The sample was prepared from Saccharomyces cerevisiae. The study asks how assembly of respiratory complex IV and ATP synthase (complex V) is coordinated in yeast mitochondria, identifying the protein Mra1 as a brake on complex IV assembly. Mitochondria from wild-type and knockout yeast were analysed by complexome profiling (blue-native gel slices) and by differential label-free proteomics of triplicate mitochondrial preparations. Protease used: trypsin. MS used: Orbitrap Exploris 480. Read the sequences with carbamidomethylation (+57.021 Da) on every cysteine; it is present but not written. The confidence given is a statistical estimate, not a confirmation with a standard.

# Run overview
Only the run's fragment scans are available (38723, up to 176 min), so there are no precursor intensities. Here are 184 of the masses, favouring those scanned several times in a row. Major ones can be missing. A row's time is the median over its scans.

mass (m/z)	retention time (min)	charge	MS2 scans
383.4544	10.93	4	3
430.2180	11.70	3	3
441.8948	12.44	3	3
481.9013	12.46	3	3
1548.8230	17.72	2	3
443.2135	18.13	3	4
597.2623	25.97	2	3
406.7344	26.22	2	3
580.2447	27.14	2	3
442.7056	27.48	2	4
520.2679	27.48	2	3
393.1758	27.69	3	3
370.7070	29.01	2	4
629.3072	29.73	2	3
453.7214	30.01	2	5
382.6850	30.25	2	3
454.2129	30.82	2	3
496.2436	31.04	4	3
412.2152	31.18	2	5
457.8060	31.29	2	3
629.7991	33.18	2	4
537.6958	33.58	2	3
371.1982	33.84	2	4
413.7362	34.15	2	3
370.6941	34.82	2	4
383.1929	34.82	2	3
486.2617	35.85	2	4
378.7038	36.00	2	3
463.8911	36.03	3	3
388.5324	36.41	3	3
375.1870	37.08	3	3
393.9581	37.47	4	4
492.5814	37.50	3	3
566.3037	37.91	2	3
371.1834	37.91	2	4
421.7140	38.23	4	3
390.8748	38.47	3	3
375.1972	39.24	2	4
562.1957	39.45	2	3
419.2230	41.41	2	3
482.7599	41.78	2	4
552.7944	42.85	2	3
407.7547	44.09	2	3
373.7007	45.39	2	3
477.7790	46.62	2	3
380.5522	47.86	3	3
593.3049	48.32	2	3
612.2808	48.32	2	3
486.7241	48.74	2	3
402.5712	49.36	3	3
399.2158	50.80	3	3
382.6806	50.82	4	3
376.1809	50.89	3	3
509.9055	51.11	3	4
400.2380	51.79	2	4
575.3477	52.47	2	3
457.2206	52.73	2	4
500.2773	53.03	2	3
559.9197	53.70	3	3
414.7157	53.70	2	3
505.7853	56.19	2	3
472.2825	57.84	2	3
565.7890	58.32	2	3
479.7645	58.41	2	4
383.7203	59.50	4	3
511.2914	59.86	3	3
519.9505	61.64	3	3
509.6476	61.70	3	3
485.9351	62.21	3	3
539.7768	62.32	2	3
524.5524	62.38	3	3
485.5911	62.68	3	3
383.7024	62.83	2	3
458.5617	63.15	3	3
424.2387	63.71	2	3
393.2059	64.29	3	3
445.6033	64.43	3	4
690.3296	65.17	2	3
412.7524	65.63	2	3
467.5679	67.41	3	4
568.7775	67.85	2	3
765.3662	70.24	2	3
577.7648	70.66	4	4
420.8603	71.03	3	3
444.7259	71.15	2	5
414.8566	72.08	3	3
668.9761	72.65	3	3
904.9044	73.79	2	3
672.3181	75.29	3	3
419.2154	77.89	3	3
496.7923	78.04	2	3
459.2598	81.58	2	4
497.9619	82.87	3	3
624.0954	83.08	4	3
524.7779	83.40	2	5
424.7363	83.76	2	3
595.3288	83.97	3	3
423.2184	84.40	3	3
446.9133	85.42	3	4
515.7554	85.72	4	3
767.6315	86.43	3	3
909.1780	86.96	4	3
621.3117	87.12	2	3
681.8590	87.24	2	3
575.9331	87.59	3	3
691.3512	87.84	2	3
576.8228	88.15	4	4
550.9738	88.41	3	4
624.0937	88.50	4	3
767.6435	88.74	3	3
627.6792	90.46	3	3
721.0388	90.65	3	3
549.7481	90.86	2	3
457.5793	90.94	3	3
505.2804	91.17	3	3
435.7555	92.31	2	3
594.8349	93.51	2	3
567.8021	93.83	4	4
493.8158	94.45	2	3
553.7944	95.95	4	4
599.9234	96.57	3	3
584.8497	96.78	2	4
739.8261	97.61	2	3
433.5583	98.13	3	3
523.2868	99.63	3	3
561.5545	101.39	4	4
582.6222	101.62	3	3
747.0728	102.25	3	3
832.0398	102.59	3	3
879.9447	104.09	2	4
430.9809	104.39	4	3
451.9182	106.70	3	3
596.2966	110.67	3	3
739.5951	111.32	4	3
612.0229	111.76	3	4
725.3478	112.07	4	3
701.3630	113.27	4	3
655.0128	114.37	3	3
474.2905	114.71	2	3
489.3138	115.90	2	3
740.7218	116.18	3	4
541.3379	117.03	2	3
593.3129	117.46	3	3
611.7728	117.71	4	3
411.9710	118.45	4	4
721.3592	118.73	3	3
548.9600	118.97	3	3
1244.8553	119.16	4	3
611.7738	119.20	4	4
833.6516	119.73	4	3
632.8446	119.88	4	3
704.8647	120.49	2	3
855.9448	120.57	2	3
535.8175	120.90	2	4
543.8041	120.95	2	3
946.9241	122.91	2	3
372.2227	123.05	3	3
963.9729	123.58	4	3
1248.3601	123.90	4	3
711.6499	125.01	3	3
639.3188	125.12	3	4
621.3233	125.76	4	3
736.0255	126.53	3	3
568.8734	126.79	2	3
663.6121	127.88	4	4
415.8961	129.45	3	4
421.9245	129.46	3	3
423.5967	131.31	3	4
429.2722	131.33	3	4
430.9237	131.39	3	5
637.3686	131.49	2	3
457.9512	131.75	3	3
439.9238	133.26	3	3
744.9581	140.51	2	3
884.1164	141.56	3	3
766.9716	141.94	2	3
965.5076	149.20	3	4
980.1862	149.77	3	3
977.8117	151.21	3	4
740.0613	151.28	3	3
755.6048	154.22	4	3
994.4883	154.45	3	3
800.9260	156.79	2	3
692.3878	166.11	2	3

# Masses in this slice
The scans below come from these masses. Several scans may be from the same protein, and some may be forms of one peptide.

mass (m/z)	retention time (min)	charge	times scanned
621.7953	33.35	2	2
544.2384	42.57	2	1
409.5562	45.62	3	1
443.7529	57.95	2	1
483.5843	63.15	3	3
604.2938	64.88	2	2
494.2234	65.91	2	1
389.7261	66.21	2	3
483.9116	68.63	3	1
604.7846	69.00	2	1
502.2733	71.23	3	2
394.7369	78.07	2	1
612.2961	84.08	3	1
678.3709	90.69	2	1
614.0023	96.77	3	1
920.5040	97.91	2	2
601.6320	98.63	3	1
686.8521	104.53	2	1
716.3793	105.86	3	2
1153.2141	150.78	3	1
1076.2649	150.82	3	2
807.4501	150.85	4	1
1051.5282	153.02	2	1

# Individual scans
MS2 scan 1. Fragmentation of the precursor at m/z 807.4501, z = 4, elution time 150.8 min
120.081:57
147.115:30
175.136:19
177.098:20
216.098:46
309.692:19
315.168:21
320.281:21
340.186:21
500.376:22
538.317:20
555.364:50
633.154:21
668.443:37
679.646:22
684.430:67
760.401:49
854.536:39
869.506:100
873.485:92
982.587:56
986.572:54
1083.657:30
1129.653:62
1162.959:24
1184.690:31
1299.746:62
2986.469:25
Putative peptide: KPVSFSNILLGACLNLSEVTTLGQPLEVVK
Confidence in the match: 90%
Protein: Citrate/oxoglutarate carrier protein (YHM2, Q04013)
Peak annotations:
147.115,y1
684.430,y6
869.506,y8
982.587,y9
1083.657,y10
1184.690,y11
760.401,b7
873.485,b8
986.572,b9
315.168,b6-NH3++
340.186,int. PLE
120.081,imm(F)

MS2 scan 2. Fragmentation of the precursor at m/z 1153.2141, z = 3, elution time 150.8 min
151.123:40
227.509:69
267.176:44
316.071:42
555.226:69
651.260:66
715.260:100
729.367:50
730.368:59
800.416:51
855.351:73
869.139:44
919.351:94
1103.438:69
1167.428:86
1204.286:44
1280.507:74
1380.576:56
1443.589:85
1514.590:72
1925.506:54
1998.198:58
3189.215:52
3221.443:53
Putative peptide: SLGLNNFASGILGGVTGGVTQAYLTM[+15.9949]GFCTCM[+15.9949]K
Confidence in the match: 60%
Close rivals: something unlisted 40%
Protein: Citrate/oxoglutarate carrier protein (YHM2, Q04013), if the peptide is right
Peak annotations:
555.226,y4
715.260,y5
919.351,y7
1167.428,y9
1280.507,y10
1443.589,y11
1514.590,y12
651.260,y5-CH4SO
855.351,y7-CH4SO
729.367,b7-NH3

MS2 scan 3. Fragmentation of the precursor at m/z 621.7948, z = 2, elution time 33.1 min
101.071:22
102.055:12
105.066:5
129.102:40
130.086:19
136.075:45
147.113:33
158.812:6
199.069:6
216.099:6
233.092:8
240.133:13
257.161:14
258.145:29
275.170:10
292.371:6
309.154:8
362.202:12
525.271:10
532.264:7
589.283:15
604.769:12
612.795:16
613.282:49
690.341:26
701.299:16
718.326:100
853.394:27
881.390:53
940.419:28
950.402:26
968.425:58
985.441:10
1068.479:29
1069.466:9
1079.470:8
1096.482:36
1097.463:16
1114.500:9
Putative peptide: RFNNGEYSQK
Confidence in the match: 99%
Protein: Mitochondrial metalloendopeptidase OMA1 (OMA1, P36163)
Peak annotations:
147.113,y1
275.170,y2
362.202,y3
525.271,y4
532.264,b4
589.283,b5
718.326,b6
881.390,b7
968.425,b8
1096.482,b9
129.102,y1-H2O
130.086,y1-NH3
257.161,y2-H2O
258.145,y2-NH3
1068.479,y9-H2O
1069.466,y9-NH3
701.299,b6-NH3
950.402,b8-H2O
1079.470,b9-NH3
853.394,a7
612.795,prec-H2O++
613.282,prec-NH3++
216.099,int. SQ
101.071,imm(Q)
102.055,imm(E)
136.075,imm(Y)

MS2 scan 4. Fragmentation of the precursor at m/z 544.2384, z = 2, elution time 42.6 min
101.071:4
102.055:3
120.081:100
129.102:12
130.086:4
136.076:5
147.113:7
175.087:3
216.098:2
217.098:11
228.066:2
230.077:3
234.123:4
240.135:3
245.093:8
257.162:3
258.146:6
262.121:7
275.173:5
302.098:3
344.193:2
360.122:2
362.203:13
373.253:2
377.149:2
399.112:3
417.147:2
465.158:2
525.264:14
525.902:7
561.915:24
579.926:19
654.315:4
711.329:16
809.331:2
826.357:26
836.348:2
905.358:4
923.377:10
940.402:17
Compared with scan 3, this peptide measures about 155.11 Da lighter. The peaks in common include that scan's y1, y2, y3 and y4. Shifted by that mass: that scan's b4 to 377.149 (b3 here).
Putative peptide: FNN[+0.9840]GEYSQK
Confidence in the match: 99%
Protein: Mitochondrial metalloendopeptidase OMA1 (OMA1, P36163)
Peak annotations:
147.113,y1
275.173,y2
362.203,y3
525.264,y4
654.315,y5
711.329,y6
826.357,y7
940.402,y8
262.121,b2
377.149,b3
129.102,y1-H2O
130.086,y1-NH3
257.162,y2-H2O
258.146,y2-NH3
344.193,y3-H2O
809.331,y7-NH3
923.377,y8-NH3
245.093,b2-NH3
360.122,b3-NH3
417.147,b4-NH3
234.123,a2
216.098,int. SQ
230.077,int. NN[+0.9840]
302.098,int. N[+0.9840]GE
101.071,imm(Q)
102.055,imm(E)
120.081,imm(F)
136.076,imm(Y)

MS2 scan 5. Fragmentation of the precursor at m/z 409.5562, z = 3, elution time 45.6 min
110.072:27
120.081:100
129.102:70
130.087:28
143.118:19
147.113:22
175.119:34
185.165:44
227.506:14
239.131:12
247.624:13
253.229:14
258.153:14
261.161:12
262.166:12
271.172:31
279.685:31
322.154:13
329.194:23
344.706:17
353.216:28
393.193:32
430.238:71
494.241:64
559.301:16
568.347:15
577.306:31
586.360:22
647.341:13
Putative peptide: KKESLFTAM[+15.9949]R
Confidence in the match: 99%
Protein: Cytochrome B pre-mRNA-processing protein 6 (CBP6, P07253)
Peak annotations:
175.119,y1
322.154,y2
393.193,y3
494.241,y4
247.624,y4++
129.102,b2++
586.360,b5
329.194,y3-CH4SO
568.347,b5-H2O
261.161,int. LF
120.081,imm(F)

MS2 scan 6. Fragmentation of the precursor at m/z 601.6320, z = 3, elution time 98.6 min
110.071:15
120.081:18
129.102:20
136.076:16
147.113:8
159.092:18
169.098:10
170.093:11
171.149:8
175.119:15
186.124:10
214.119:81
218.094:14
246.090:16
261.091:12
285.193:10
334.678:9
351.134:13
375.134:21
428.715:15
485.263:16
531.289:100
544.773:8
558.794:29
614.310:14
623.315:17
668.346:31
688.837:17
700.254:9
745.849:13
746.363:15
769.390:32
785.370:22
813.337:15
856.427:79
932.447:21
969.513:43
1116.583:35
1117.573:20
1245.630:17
Putative peptide: GGVVNMEFLSTHPASTR
Confidence in the match: 99%
Protein: Mitochondrial metalloendopeptidase OMA1 (OMA1, P36163)
Peak annotations:
175.119,y1
531.289,y5
668.346,y6
334.678,y6++
769.390,y7
856.427,y8
428.715,y8++
969.513,y9
485.263,y9++
1116.583,y10
558.794,y10++
1245.630,y11
623.315,y11++
688.837,y12++
745.849,y13++
214.119,b3
614.310,y11-H2O++
186.124,a3
169.098,int. PA
218.094,int. NM-CO
246.090,int. NM
261.091,int. ME
375.134,int. NME
110.071,imm(H)
120.081,imm(F)

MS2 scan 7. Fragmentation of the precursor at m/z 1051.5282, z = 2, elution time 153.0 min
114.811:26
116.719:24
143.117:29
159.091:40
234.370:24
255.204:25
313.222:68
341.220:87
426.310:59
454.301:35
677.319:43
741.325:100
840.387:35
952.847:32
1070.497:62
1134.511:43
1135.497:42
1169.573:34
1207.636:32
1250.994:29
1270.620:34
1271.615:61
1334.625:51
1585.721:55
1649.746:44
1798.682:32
Putative peptide: IGLGIWQTVFM[+15.9949]VGFGDM[+15.9949]AK
Confidence in the match: 90%
Protein: Citrate/oxoglutarate carrier protein (YHM2, Q04013)
Peak annotations:
741.325,y7
840.387,y8
1134.511,y10
1334.625,y12
341.220,b4
454.301,b5
1070.497,y10-CH4SO
1169.573,y11-CH4SO
1270.620,y12-CH4SO
143.117,a2
313.222,a4
426.310,a5
159.091,imm(W)

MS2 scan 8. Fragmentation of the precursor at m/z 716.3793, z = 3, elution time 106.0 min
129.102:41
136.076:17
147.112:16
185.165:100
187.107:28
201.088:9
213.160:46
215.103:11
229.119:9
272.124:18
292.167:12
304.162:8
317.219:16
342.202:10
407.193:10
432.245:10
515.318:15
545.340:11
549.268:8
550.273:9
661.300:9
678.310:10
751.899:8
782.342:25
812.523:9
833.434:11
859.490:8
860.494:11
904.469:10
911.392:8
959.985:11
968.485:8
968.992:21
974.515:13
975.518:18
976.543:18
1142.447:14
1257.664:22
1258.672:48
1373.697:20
Putative peptide: IVEAAYKDPSVDNSLLDGIK
Confidence in the match: 90%
Protein: Mitochondrial metalloendopeptidase OMA1 (OMA1, P36163)
Peak annotations:
147.112,y1
317.219,y3
432.245,y4
859.490,y8
974.515,y9
1257.664,y12
213.160,b2
342.202,b3
129.102,y1-H2O
185.165,a2
272.124,int. EAA
407.193,int. YKD
136.076,imm(Y)

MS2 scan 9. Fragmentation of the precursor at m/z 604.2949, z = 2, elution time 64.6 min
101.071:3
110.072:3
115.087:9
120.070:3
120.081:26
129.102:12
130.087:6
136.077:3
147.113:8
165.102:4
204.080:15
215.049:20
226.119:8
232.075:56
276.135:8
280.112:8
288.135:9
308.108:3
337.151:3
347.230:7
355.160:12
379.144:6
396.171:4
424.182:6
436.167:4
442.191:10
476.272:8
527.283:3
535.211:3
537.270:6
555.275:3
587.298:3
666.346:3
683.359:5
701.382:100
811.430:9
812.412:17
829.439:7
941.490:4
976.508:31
Putative peptide: ACFQPQESIK
Confidence in the match: 99%
Protein: Mitochondrial metalloendopeptidase OMA1 (OMA1, P36163)
Peak annotations:
147.113,y1
347.230,y3
476.272,y4
701.382,y6
829.439,y7
976.508,y8
232.075,b2
379.144,b3
129.102,y1-H2O
130.087,y1-NH3
587.298,y5-NH3
811.430,y7-H2O
812.412,y7-NH3
204.080,a2
226.119,int. QP
276.135,int. FQ
280.112,int. CF-CO
308.108,int. CF
337.151,int. PQE-H2O
355.160,int. PQE
436.167,int. CFQ
442.191,int. PQES
555.275,int. PQESI
101.071,imm(Q)
120.081,imm(F)

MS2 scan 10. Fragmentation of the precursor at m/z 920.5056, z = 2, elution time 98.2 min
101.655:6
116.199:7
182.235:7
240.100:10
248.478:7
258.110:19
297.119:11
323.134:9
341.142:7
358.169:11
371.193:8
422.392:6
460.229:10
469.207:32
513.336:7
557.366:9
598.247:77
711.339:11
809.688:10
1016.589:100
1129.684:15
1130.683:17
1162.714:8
Putative peptide: [-17.0265]-QTQQEILPPQHPLSIK
Confidence in the match: 90%
Protein: Mitochondrial metalloendopeptidase OMA1 (OMA1, P36163)
Peak annotations:
557.366,y5
1016.589,y9
1129.684,y10
341.142,b3
469.207,b4
598.247,b5
711.339,b6
323.134,b3-H2O
240.100,int. QE-H2O
258.110,int. QE
371.193,int. QEI
460.229,int. PPQH
1130.683,y10 13C

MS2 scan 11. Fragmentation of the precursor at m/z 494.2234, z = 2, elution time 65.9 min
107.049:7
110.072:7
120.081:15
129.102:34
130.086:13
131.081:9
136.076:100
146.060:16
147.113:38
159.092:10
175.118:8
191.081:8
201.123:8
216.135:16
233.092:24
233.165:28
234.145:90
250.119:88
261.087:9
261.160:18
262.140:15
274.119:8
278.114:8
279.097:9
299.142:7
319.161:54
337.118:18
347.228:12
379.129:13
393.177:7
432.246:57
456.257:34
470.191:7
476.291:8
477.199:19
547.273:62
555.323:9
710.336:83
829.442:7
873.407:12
Putative peptide: NYYDIGDK
Confidence in the match: 99%
Protein: Cytochrome B pre-mRNA-processing protein 6 (CBP6, P07253)
Peak annotations:
147.113,y1
262.140,y2
319.161,y3
432.246,y4
547.273,y5
710.336,y6
873.407,y7
278.114,b2
129.102,y1-H2O
130.086,y1-NH3
261.087,b2-NH3
250.119,a2
279.097,int. YD
136.076,imm(Y)

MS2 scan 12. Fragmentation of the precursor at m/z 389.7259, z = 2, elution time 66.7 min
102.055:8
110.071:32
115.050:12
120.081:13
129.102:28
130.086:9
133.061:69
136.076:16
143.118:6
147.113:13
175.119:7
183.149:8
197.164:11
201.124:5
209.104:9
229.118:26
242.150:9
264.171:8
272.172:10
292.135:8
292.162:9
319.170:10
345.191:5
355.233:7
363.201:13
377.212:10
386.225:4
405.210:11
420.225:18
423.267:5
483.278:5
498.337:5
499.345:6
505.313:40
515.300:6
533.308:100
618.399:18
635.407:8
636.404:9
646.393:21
Putative peptide: FKSLGLN
Confidence in the match: 80%
Close rivals: something unlisted 20%
Protein: Citrate/oxoglutarate carrier protein (YHM2, Q04013), if the peptide is right
Peak annotations:
133.061,y1
363.201,b3
533.308,b5
646.393,b6
115.050,y1-H2O
229.118,y2-NH3
345.191,b3-H2O
515.300,b5-H2O
505.313,a5
618.399,a6
201.124,int. SL
120.081,imm(F)

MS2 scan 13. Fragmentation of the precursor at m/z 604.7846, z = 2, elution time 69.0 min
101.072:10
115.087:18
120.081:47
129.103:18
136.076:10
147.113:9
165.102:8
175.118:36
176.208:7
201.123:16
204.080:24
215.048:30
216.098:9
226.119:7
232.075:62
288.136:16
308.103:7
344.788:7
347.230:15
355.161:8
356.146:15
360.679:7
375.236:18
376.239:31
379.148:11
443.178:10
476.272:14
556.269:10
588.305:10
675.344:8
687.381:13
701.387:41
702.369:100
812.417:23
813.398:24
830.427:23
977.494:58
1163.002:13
Compared with scan 9, the neutral mass is about 0.98 Da heavier. The peaks in common include that scan's b2, b3, y1, y3 and y4. Shifted by that mass: that scan's y6 to 702.369, y7 to 830.427, y8 to 977.494.
Putative peptide: ACFQPQ[+0.9840]ESIK
Confidence in the match: 85%
Close rivals: ACFQ[+0.9840]PQESIK 10%
These differ only in where the modification sits.
Protein: Mitochondrial metalloendopeptidase OMA1 (OMA1, P36163)
Peak annotations (best match):
147.113,y1
347.230,y3
476.272,y4
702.369,y6
830.427,y7
977.494,y8
232.075,b2
379.148,b3
129.103,y1-H2O
812.417,y7-H2O
813.398,y7-NH3
204.080,a2
201.123,int. SI
226.119,int. QP
355.161,int. QPQ[+0.9840]
356.146,int. PQ[+0.9840]E
443.178,int. PQ[+0.9840]ES
101.072,imm(Q)
120.081,imm(F)

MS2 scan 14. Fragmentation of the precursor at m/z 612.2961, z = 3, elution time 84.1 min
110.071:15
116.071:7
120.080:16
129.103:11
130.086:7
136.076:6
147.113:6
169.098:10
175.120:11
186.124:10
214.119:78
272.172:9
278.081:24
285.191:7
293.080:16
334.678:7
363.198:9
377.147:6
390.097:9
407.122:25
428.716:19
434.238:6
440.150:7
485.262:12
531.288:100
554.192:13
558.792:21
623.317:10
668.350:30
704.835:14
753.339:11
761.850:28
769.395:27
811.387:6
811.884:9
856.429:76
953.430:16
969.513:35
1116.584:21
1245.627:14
Compared with scan 6, the neutral mass is about 31.99 Da heavier. Recurring here: scan 6's y8, y8++, y9, y9++, y10, y10++, y11 and y11++. Shifted by that mass, divided by the ion's charge: scan 6's y12++ to 704.835, y13++ to 761.850.
Putative peptide: GGVVNM[+31.9898]EFLSTHPASTR
Confidence in the match: 90%
Protein: Mitochondrial metalloendopeptidase OMA1 (OMA1, P36163)
Peak annotations:
175.120,y1
363.198,y3
434.238,y4
531.288,y5
668.350,y6
334.678,y6++
769.395,y7
856.429,y8
428.716,y8++
969.513,y9
485.262,y9++
1116.584,y10
558.792,y10++
1245.627,y11
623.317,y11++
704.835,y12++
761.850,y13++
811.387,y14++
214.119,b3
753.339,y13-NH3++
186.124,a3
169.098,int. PA
278.081,int. NM[+31.9898]
293.080,int. M[+31.9898]E
377.147,int. VNM[+31.9898]
407.122,int. NM[+31.9898]E
440.150,int. M[+31.9898]EF
554.192,int. NM[+31.9898]EF
110.071,imm(H)
120.080,imm(F)
811.884,y14++ 13C

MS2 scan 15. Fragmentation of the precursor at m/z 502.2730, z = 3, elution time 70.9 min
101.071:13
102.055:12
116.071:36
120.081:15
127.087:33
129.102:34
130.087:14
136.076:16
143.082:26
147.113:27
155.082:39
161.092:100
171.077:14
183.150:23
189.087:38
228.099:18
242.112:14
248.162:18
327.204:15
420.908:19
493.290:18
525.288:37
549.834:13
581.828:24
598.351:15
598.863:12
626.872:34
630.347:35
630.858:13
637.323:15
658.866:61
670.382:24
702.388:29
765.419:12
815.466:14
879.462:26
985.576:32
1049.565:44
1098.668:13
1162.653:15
Putative peptide: TSGPLGLNKEM[+15.9949]LTK
Confidence in the match: 99%
Protein: Cytochrome B pre-mRNA-processing protein 6 (CBP6, P07253)
Peak annotations:
147.113,y1
248.162,y2
637.323,y5
765.419,y6
879.462,y7
1049.565,y9
525.288,y9++
1162.653,y10
581.828,y10++
658.866,y12++
702.388,y13++
189.087,b2
129.102,y1-H2O
130.087,y1-NH3
116.071,y2-NH3++
815.466,y7-CH4SO
493.290,y9-CH4SO++
626.872,y12-CH4SO++
670.382,y13-CH4SO++
171.077,b2-H2O
228.099,b3-H2O
161.092,a2
127.087,int. GP-CO
155.082,int. GP
242.112,int. SGP
102.055,imm(E)

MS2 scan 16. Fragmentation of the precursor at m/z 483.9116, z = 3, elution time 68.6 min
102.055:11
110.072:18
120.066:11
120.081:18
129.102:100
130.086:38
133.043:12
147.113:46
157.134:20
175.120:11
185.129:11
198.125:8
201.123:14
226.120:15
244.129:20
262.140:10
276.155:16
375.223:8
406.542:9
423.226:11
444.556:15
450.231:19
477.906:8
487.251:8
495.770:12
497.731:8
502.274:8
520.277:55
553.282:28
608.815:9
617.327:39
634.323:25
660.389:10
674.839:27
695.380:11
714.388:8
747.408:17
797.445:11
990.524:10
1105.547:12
Putative peptide: TN[+0.9840]KDDKLNPFEK
Confidence in the match: 99%
Protein: Citrate/oxoglutarate carrier protein (YHM2, Q04013)
Peak annotations:
147.113,y1
276.155,y2
423.226,y3
520.277,y4
634.323,y5
747.408,y6
990.524,y8
495.770,y8++
1105.547,y9
553.282,y9++
617.327,y10++
674.839,y11++
450.231,y11+++
129.102,y1-H2O
130.086,y1-NH3
502.274,y4-H2O
487.251,y8-NH3++
608.815,y10-NH3++
477.906,prec-H2O+++
244.129,int. N[+0.9840]K
102.055,imm(E)
120.081,imm(F)

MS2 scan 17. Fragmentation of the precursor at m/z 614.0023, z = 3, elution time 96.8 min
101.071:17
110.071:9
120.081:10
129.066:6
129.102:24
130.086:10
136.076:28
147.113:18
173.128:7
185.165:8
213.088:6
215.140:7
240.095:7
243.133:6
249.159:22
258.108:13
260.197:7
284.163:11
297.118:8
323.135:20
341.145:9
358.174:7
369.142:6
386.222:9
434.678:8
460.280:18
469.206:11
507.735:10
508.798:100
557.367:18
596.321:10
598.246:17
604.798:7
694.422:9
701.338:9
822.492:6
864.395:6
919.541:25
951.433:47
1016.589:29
The same neutral mass as scan 10, at another charge. The peaks in common include that scan's b3, b4, b5, y5 and y9.
Putative peptide: [-17.0265]-QTQQEILPPQHPLSIK
Confidence in the match: 99%
Protein: Mitochondrial metalloendopeptidase OMA1 (OMA1, P36163)
Peak annotations:
147.113,y1
260.197,y2
557.367,y5
694.422,y6
822.492,y7
919.541,y8
1016.589,y9
508.798,y9++
213.088,b2
341.145,b3
469.206,b4
598.246,b5
129.102,y1-H2O
130.086,y1-NH3
323.135,b3-H2O
215.140,int. EI-CO
243.133,int. EI
258.108,int. QE
358.174,int. TQQ
101.071,imm(Q)
110.071,imm(H)

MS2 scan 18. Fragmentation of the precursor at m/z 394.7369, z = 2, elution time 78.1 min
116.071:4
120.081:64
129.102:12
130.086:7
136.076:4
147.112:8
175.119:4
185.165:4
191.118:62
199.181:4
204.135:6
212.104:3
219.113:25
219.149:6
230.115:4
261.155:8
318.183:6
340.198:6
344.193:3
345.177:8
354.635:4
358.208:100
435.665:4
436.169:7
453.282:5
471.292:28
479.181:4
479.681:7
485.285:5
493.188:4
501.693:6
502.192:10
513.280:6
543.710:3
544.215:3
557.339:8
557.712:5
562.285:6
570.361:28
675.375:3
Putative peptide: AFVLPGGK
Confidence in the match: 99%
Protein: Mitochondrial metalloendopeptidase OMA1 (OMA1, P36163)
Peak annotations:
147.112,y1
204.135,y2
261.155,y3
358.208,y4
471.292,y5
570.361,y6
219.113,b2
318.183,b3
129.102,y1-H2O
130.086,y1-NH3
340.198,y4-H2O
191.118,a2
212.104,int. PGG
120.081,imm(F)

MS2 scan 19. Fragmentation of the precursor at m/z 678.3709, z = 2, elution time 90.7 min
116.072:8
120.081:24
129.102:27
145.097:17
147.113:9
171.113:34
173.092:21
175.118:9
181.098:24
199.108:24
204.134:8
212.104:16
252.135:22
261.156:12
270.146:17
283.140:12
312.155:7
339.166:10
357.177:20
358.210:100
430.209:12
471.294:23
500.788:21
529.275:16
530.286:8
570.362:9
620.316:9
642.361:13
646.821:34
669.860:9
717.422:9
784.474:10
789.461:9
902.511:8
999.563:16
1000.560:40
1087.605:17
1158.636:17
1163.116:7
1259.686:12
Against scan 18, the neutral mass is about 567.27 Da heavier. Recurring here: that scan's y1, y2, y3, y4, y5 and y6.
Putative peptide: PTASPNAFVLPGGK
Confidence in the match: 99%
Protein: Mitochondrial metalloendopeptidase OMA1 (OMA1, P36163)
Peak annotations:
147.113,y1
204.134,y2
261.156,y3
358.210,y4
471.294,y5
570.362,y6
902.511,y9
999.563,y10
199.108,b2
270.146,b3
357.177,b4
129.102,y1-H2O
181.098,b2-H2O
252.135,b3-H2O
339.166,b4-H2O
171.113,a2
669.860,prec-NH3++
145.097,int. TA-CO
173.092,int. TA
212.104,int. PN
283.140,int. PNA
430.209,int. PNAF
529.275,int. PNAFV
642.361,int. PNAFVL
120.081,imm(F)

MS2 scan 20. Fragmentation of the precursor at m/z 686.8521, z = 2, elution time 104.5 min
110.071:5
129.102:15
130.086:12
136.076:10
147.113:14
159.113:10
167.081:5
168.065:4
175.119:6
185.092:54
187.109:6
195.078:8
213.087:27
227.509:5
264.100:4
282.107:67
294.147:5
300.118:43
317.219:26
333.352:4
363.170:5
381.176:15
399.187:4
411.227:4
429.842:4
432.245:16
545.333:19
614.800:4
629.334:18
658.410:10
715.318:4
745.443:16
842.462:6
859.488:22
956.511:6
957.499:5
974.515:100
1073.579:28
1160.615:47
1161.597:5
Relative to scan 8, this peptide measures about 774.43 Da lighter. Recurring here: that scan's y1, y3, y4, y8 and y9.
Putative peptide: DPSVDNSLLDGIK
Confidence in the match: 99%
Protein: Mitochondrial metalloendopeptidase OMA1 (OMA1, P36163)
Peak annotations:
147.113,y1
317.219,y3
432.245,y4
545.333,y5
658.410,y6
745.443,y7
859.488,y8
974.515,y9
1073.579,y10
1160.615,y11
629.334,y12++
213.087,b2
300.118,b3
399.187,b4
129.102,y1-H2O
130.086,y1-NH3
842.462,y8-NH3
956.511,y9-H2O
195.078,b2-H2O
282.107,b3-H2O
381.176,b4-H2O
185.092,a2
159.113,int. SV-CO
187.109,int. SV

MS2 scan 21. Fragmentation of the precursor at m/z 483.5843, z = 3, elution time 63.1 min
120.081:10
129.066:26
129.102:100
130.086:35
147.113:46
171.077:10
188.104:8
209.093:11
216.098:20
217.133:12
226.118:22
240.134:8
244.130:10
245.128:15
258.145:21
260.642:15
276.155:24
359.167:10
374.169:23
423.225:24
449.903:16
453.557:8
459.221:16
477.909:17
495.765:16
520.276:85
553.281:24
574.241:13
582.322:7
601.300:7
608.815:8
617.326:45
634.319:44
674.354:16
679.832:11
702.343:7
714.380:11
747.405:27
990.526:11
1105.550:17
Compared with scan 16, this peptide measures about 0.98 Da lighter. The peaks in common include that scan's y4, y5, y6, y8, y8++, y9, y9++ and y10++. Shifted by that mass, divided by the ion's charge: that scan's y11++ to 674.354, y11+++ to 449.903.
Putative peptide: TNKDDKLNPFEK
Confidence in the match: 99%
Protein: Citrate/oxoglutarate carrier protein (YHM2, Q04013)
Peak annotations:
147.113,y1
276.155,y2
423.225,y3
520.276,y4
260.642,y4++
634.319,y5
747.405,y6
990.526,y8
495.765,y8++
1105.550,y9
553.281,y9++
617.326,y10++
674.354,y11++
449.903,y11+++
216.098,b2
459.221,b4
702.343,b6
129.102,y1-H2O
130.086,y1-NH3
258.145,y2-H2O
608.815,y10-NH3++
188.104,a2
477.909,prec-NH3+++
217.133,int. PF-CO
244.130,int. KD
245.128,int. PF
374.169,int. PFE
120.081,imm(F)

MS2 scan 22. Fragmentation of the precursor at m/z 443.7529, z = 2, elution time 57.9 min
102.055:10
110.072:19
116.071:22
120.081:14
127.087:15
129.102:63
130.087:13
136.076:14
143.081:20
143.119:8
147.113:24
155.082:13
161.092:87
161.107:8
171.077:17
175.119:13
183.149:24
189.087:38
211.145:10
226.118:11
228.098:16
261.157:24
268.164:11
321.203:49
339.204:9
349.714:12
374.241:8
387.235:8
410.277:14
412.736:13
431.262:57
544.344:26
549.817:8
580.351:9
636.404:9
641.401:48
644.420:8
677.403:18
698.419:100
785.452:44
Relative to scan 15, the neutral mass is about 618.31 Da lighter. Recurring here: that scan's b2 and y1. Moved by the same mass, divided by the ion's charge: scan 15's y7 to 261.157 (y2 here), y9 to 431.262 (y4 here), y10 to 544.344 (y5 here), y12++ to 349.714 (y7++ here).
Putative peptide: TSGPLGLNK
Confidence in the match: 99%
Protein: Cytochrome B pre-mRNA-processing protein 6 (CBP6, P07253)
Peak annotations:
147.113,y1
261.157,y2
374.241,y3
431.262,y4
544.344,y5
641.401,y6
321.203,y6++
698.419,y7
349.714,y7++
785.452,y8
189.087,b2
129.102,y1-H2O
130.087,y1-NH3
171.077,b2-H2O
228.098,b3-H2O
161.092,a2
127.087,int. GP-CO
155.082,int. GP
183.149,int. PL-CO
211.145,int. PL
268.164,int. GPL

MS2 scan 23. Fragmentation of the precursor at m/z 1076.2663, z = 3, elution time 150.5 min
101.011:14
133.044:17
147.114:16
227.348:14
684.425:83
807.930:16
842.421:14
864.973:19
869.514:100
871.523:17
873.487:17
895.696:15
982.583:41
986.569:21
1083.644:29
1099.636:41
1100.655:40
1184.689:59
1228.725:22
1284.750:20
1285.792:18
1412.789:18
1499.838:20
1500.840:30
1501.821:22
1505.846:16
Same neutral mass as scan 1, at another charge and at about the same time. Shared peaks include scan 1's b8, b9, y1, y6, y8, y9, y10 and y11.
Putative peptide: KPVSFSNILLGACLNLSEVTTLGQPLEVVK
Confidence in the match: 90%
Protein: Citrate/oxoglutarate carrier protein (YHM2, Q04013)
Peak annotations:
147.114,y1
684.425,y6
869.514,y8
982.583,y9
1083.644,y10
1184.689,y11
1412.789,y13
1499.838,y14
873.487,b8
986.569,b9
1099.636,b10
1500.840,b14
807.930,b15++
133.044,imm(C(cam))

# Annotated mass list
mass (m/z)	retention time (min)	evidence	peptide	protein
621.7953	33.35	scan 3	RFNNGEYSQK	OMA1
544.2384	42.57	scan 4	FNN[+0.9840]GEYSQK	OMA1
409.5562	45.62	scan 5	KKESLFTAM[+15.9949]R	CBP6
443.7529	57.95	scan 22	TSGPLGLNK	CBP6
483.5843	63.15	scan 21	TNKDDKLNPFEK	YHM2
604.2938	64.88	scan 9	ACFQPQESIK	OMA1
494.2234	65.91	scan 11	NYYDIGDK	CBP6
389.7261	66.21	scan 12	FKSLGLN (uncertain)	YHM2, if the peptide is right
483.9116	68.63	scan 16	TN[+0.9840]KDDKLNPFEK	YHM2
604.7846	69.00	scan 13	ACFQPQ[+0.9840]ESIK (site uncertain)	OMA1
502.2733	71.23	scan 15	TSGPLGLNKEM[+15.9949]LTK	CBP6
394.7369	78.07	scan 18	AFVLPGGK	OMA1
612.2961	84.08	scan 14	GGVVNM[+31.9898]EFLSTHPASTR	OMA1
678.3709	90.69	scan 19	PTASPNAFVLPGGK	OMA1
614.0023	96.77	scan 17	[-17.0265]-QTQQEILPPQHPLSIK	OMA1
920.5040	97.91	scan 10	[-17.0265]-QTQQEILPPQHPLSIK	OMA1
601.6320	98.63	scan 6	GGVVNMEFLSTHPASTR	OMA1
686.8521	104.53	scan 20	DPSVDNSLLDGIK	OMA1
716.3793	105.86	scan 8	IVEAAYKDPSVDNSLLDGIK	OMA1
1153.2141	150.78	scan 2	SLGLNNFASGILGGVTGGVTQAYLTM[+15.9949]GFCTCM[+15.9949]K (uncertain)	YHM2, if the peptide is right
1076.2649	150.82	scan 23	KPVSFSNILLGACLNLSEVTTLGQPLEVVK	YHM2
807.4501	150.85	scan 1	KPVSFSNILLGACLNLSEVTTLGQPLEVVK	YHM2
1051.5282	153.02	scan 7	IGLGIWQTVFM[+15.9949]VGFGDM[+15.9949]AK	YHM2

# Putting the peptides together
- Scans 1, 7, 16, 21 and 23: 3 peptides of Citrate/oxoglutarate carrier protein (YHM2, Q04013). These scans cover residues 16-45, 207-218 and 281-299 of its 314 residues. Scans 2 and 12 may belong here too.
- Scans 3, 4, 6, 8, 9, 10, 13, 14, 17, 18, 19 and 20: 9 peptides of Mitochondrial metalloendopeptidase OMA1 (OMA1, P36163). These scans cover residues 43-52, 116-131, 139-158, 167-180, 271-280 and 295-311 of its 345 residues.
- Scans 5, 11, 15 and 22: 4 peptides of Cytochrome B pre-mRNA-processing protein 6 (CBP6, P07253). These scans cover residues 73-86, 118-125 and 147-156 of its 162 residues.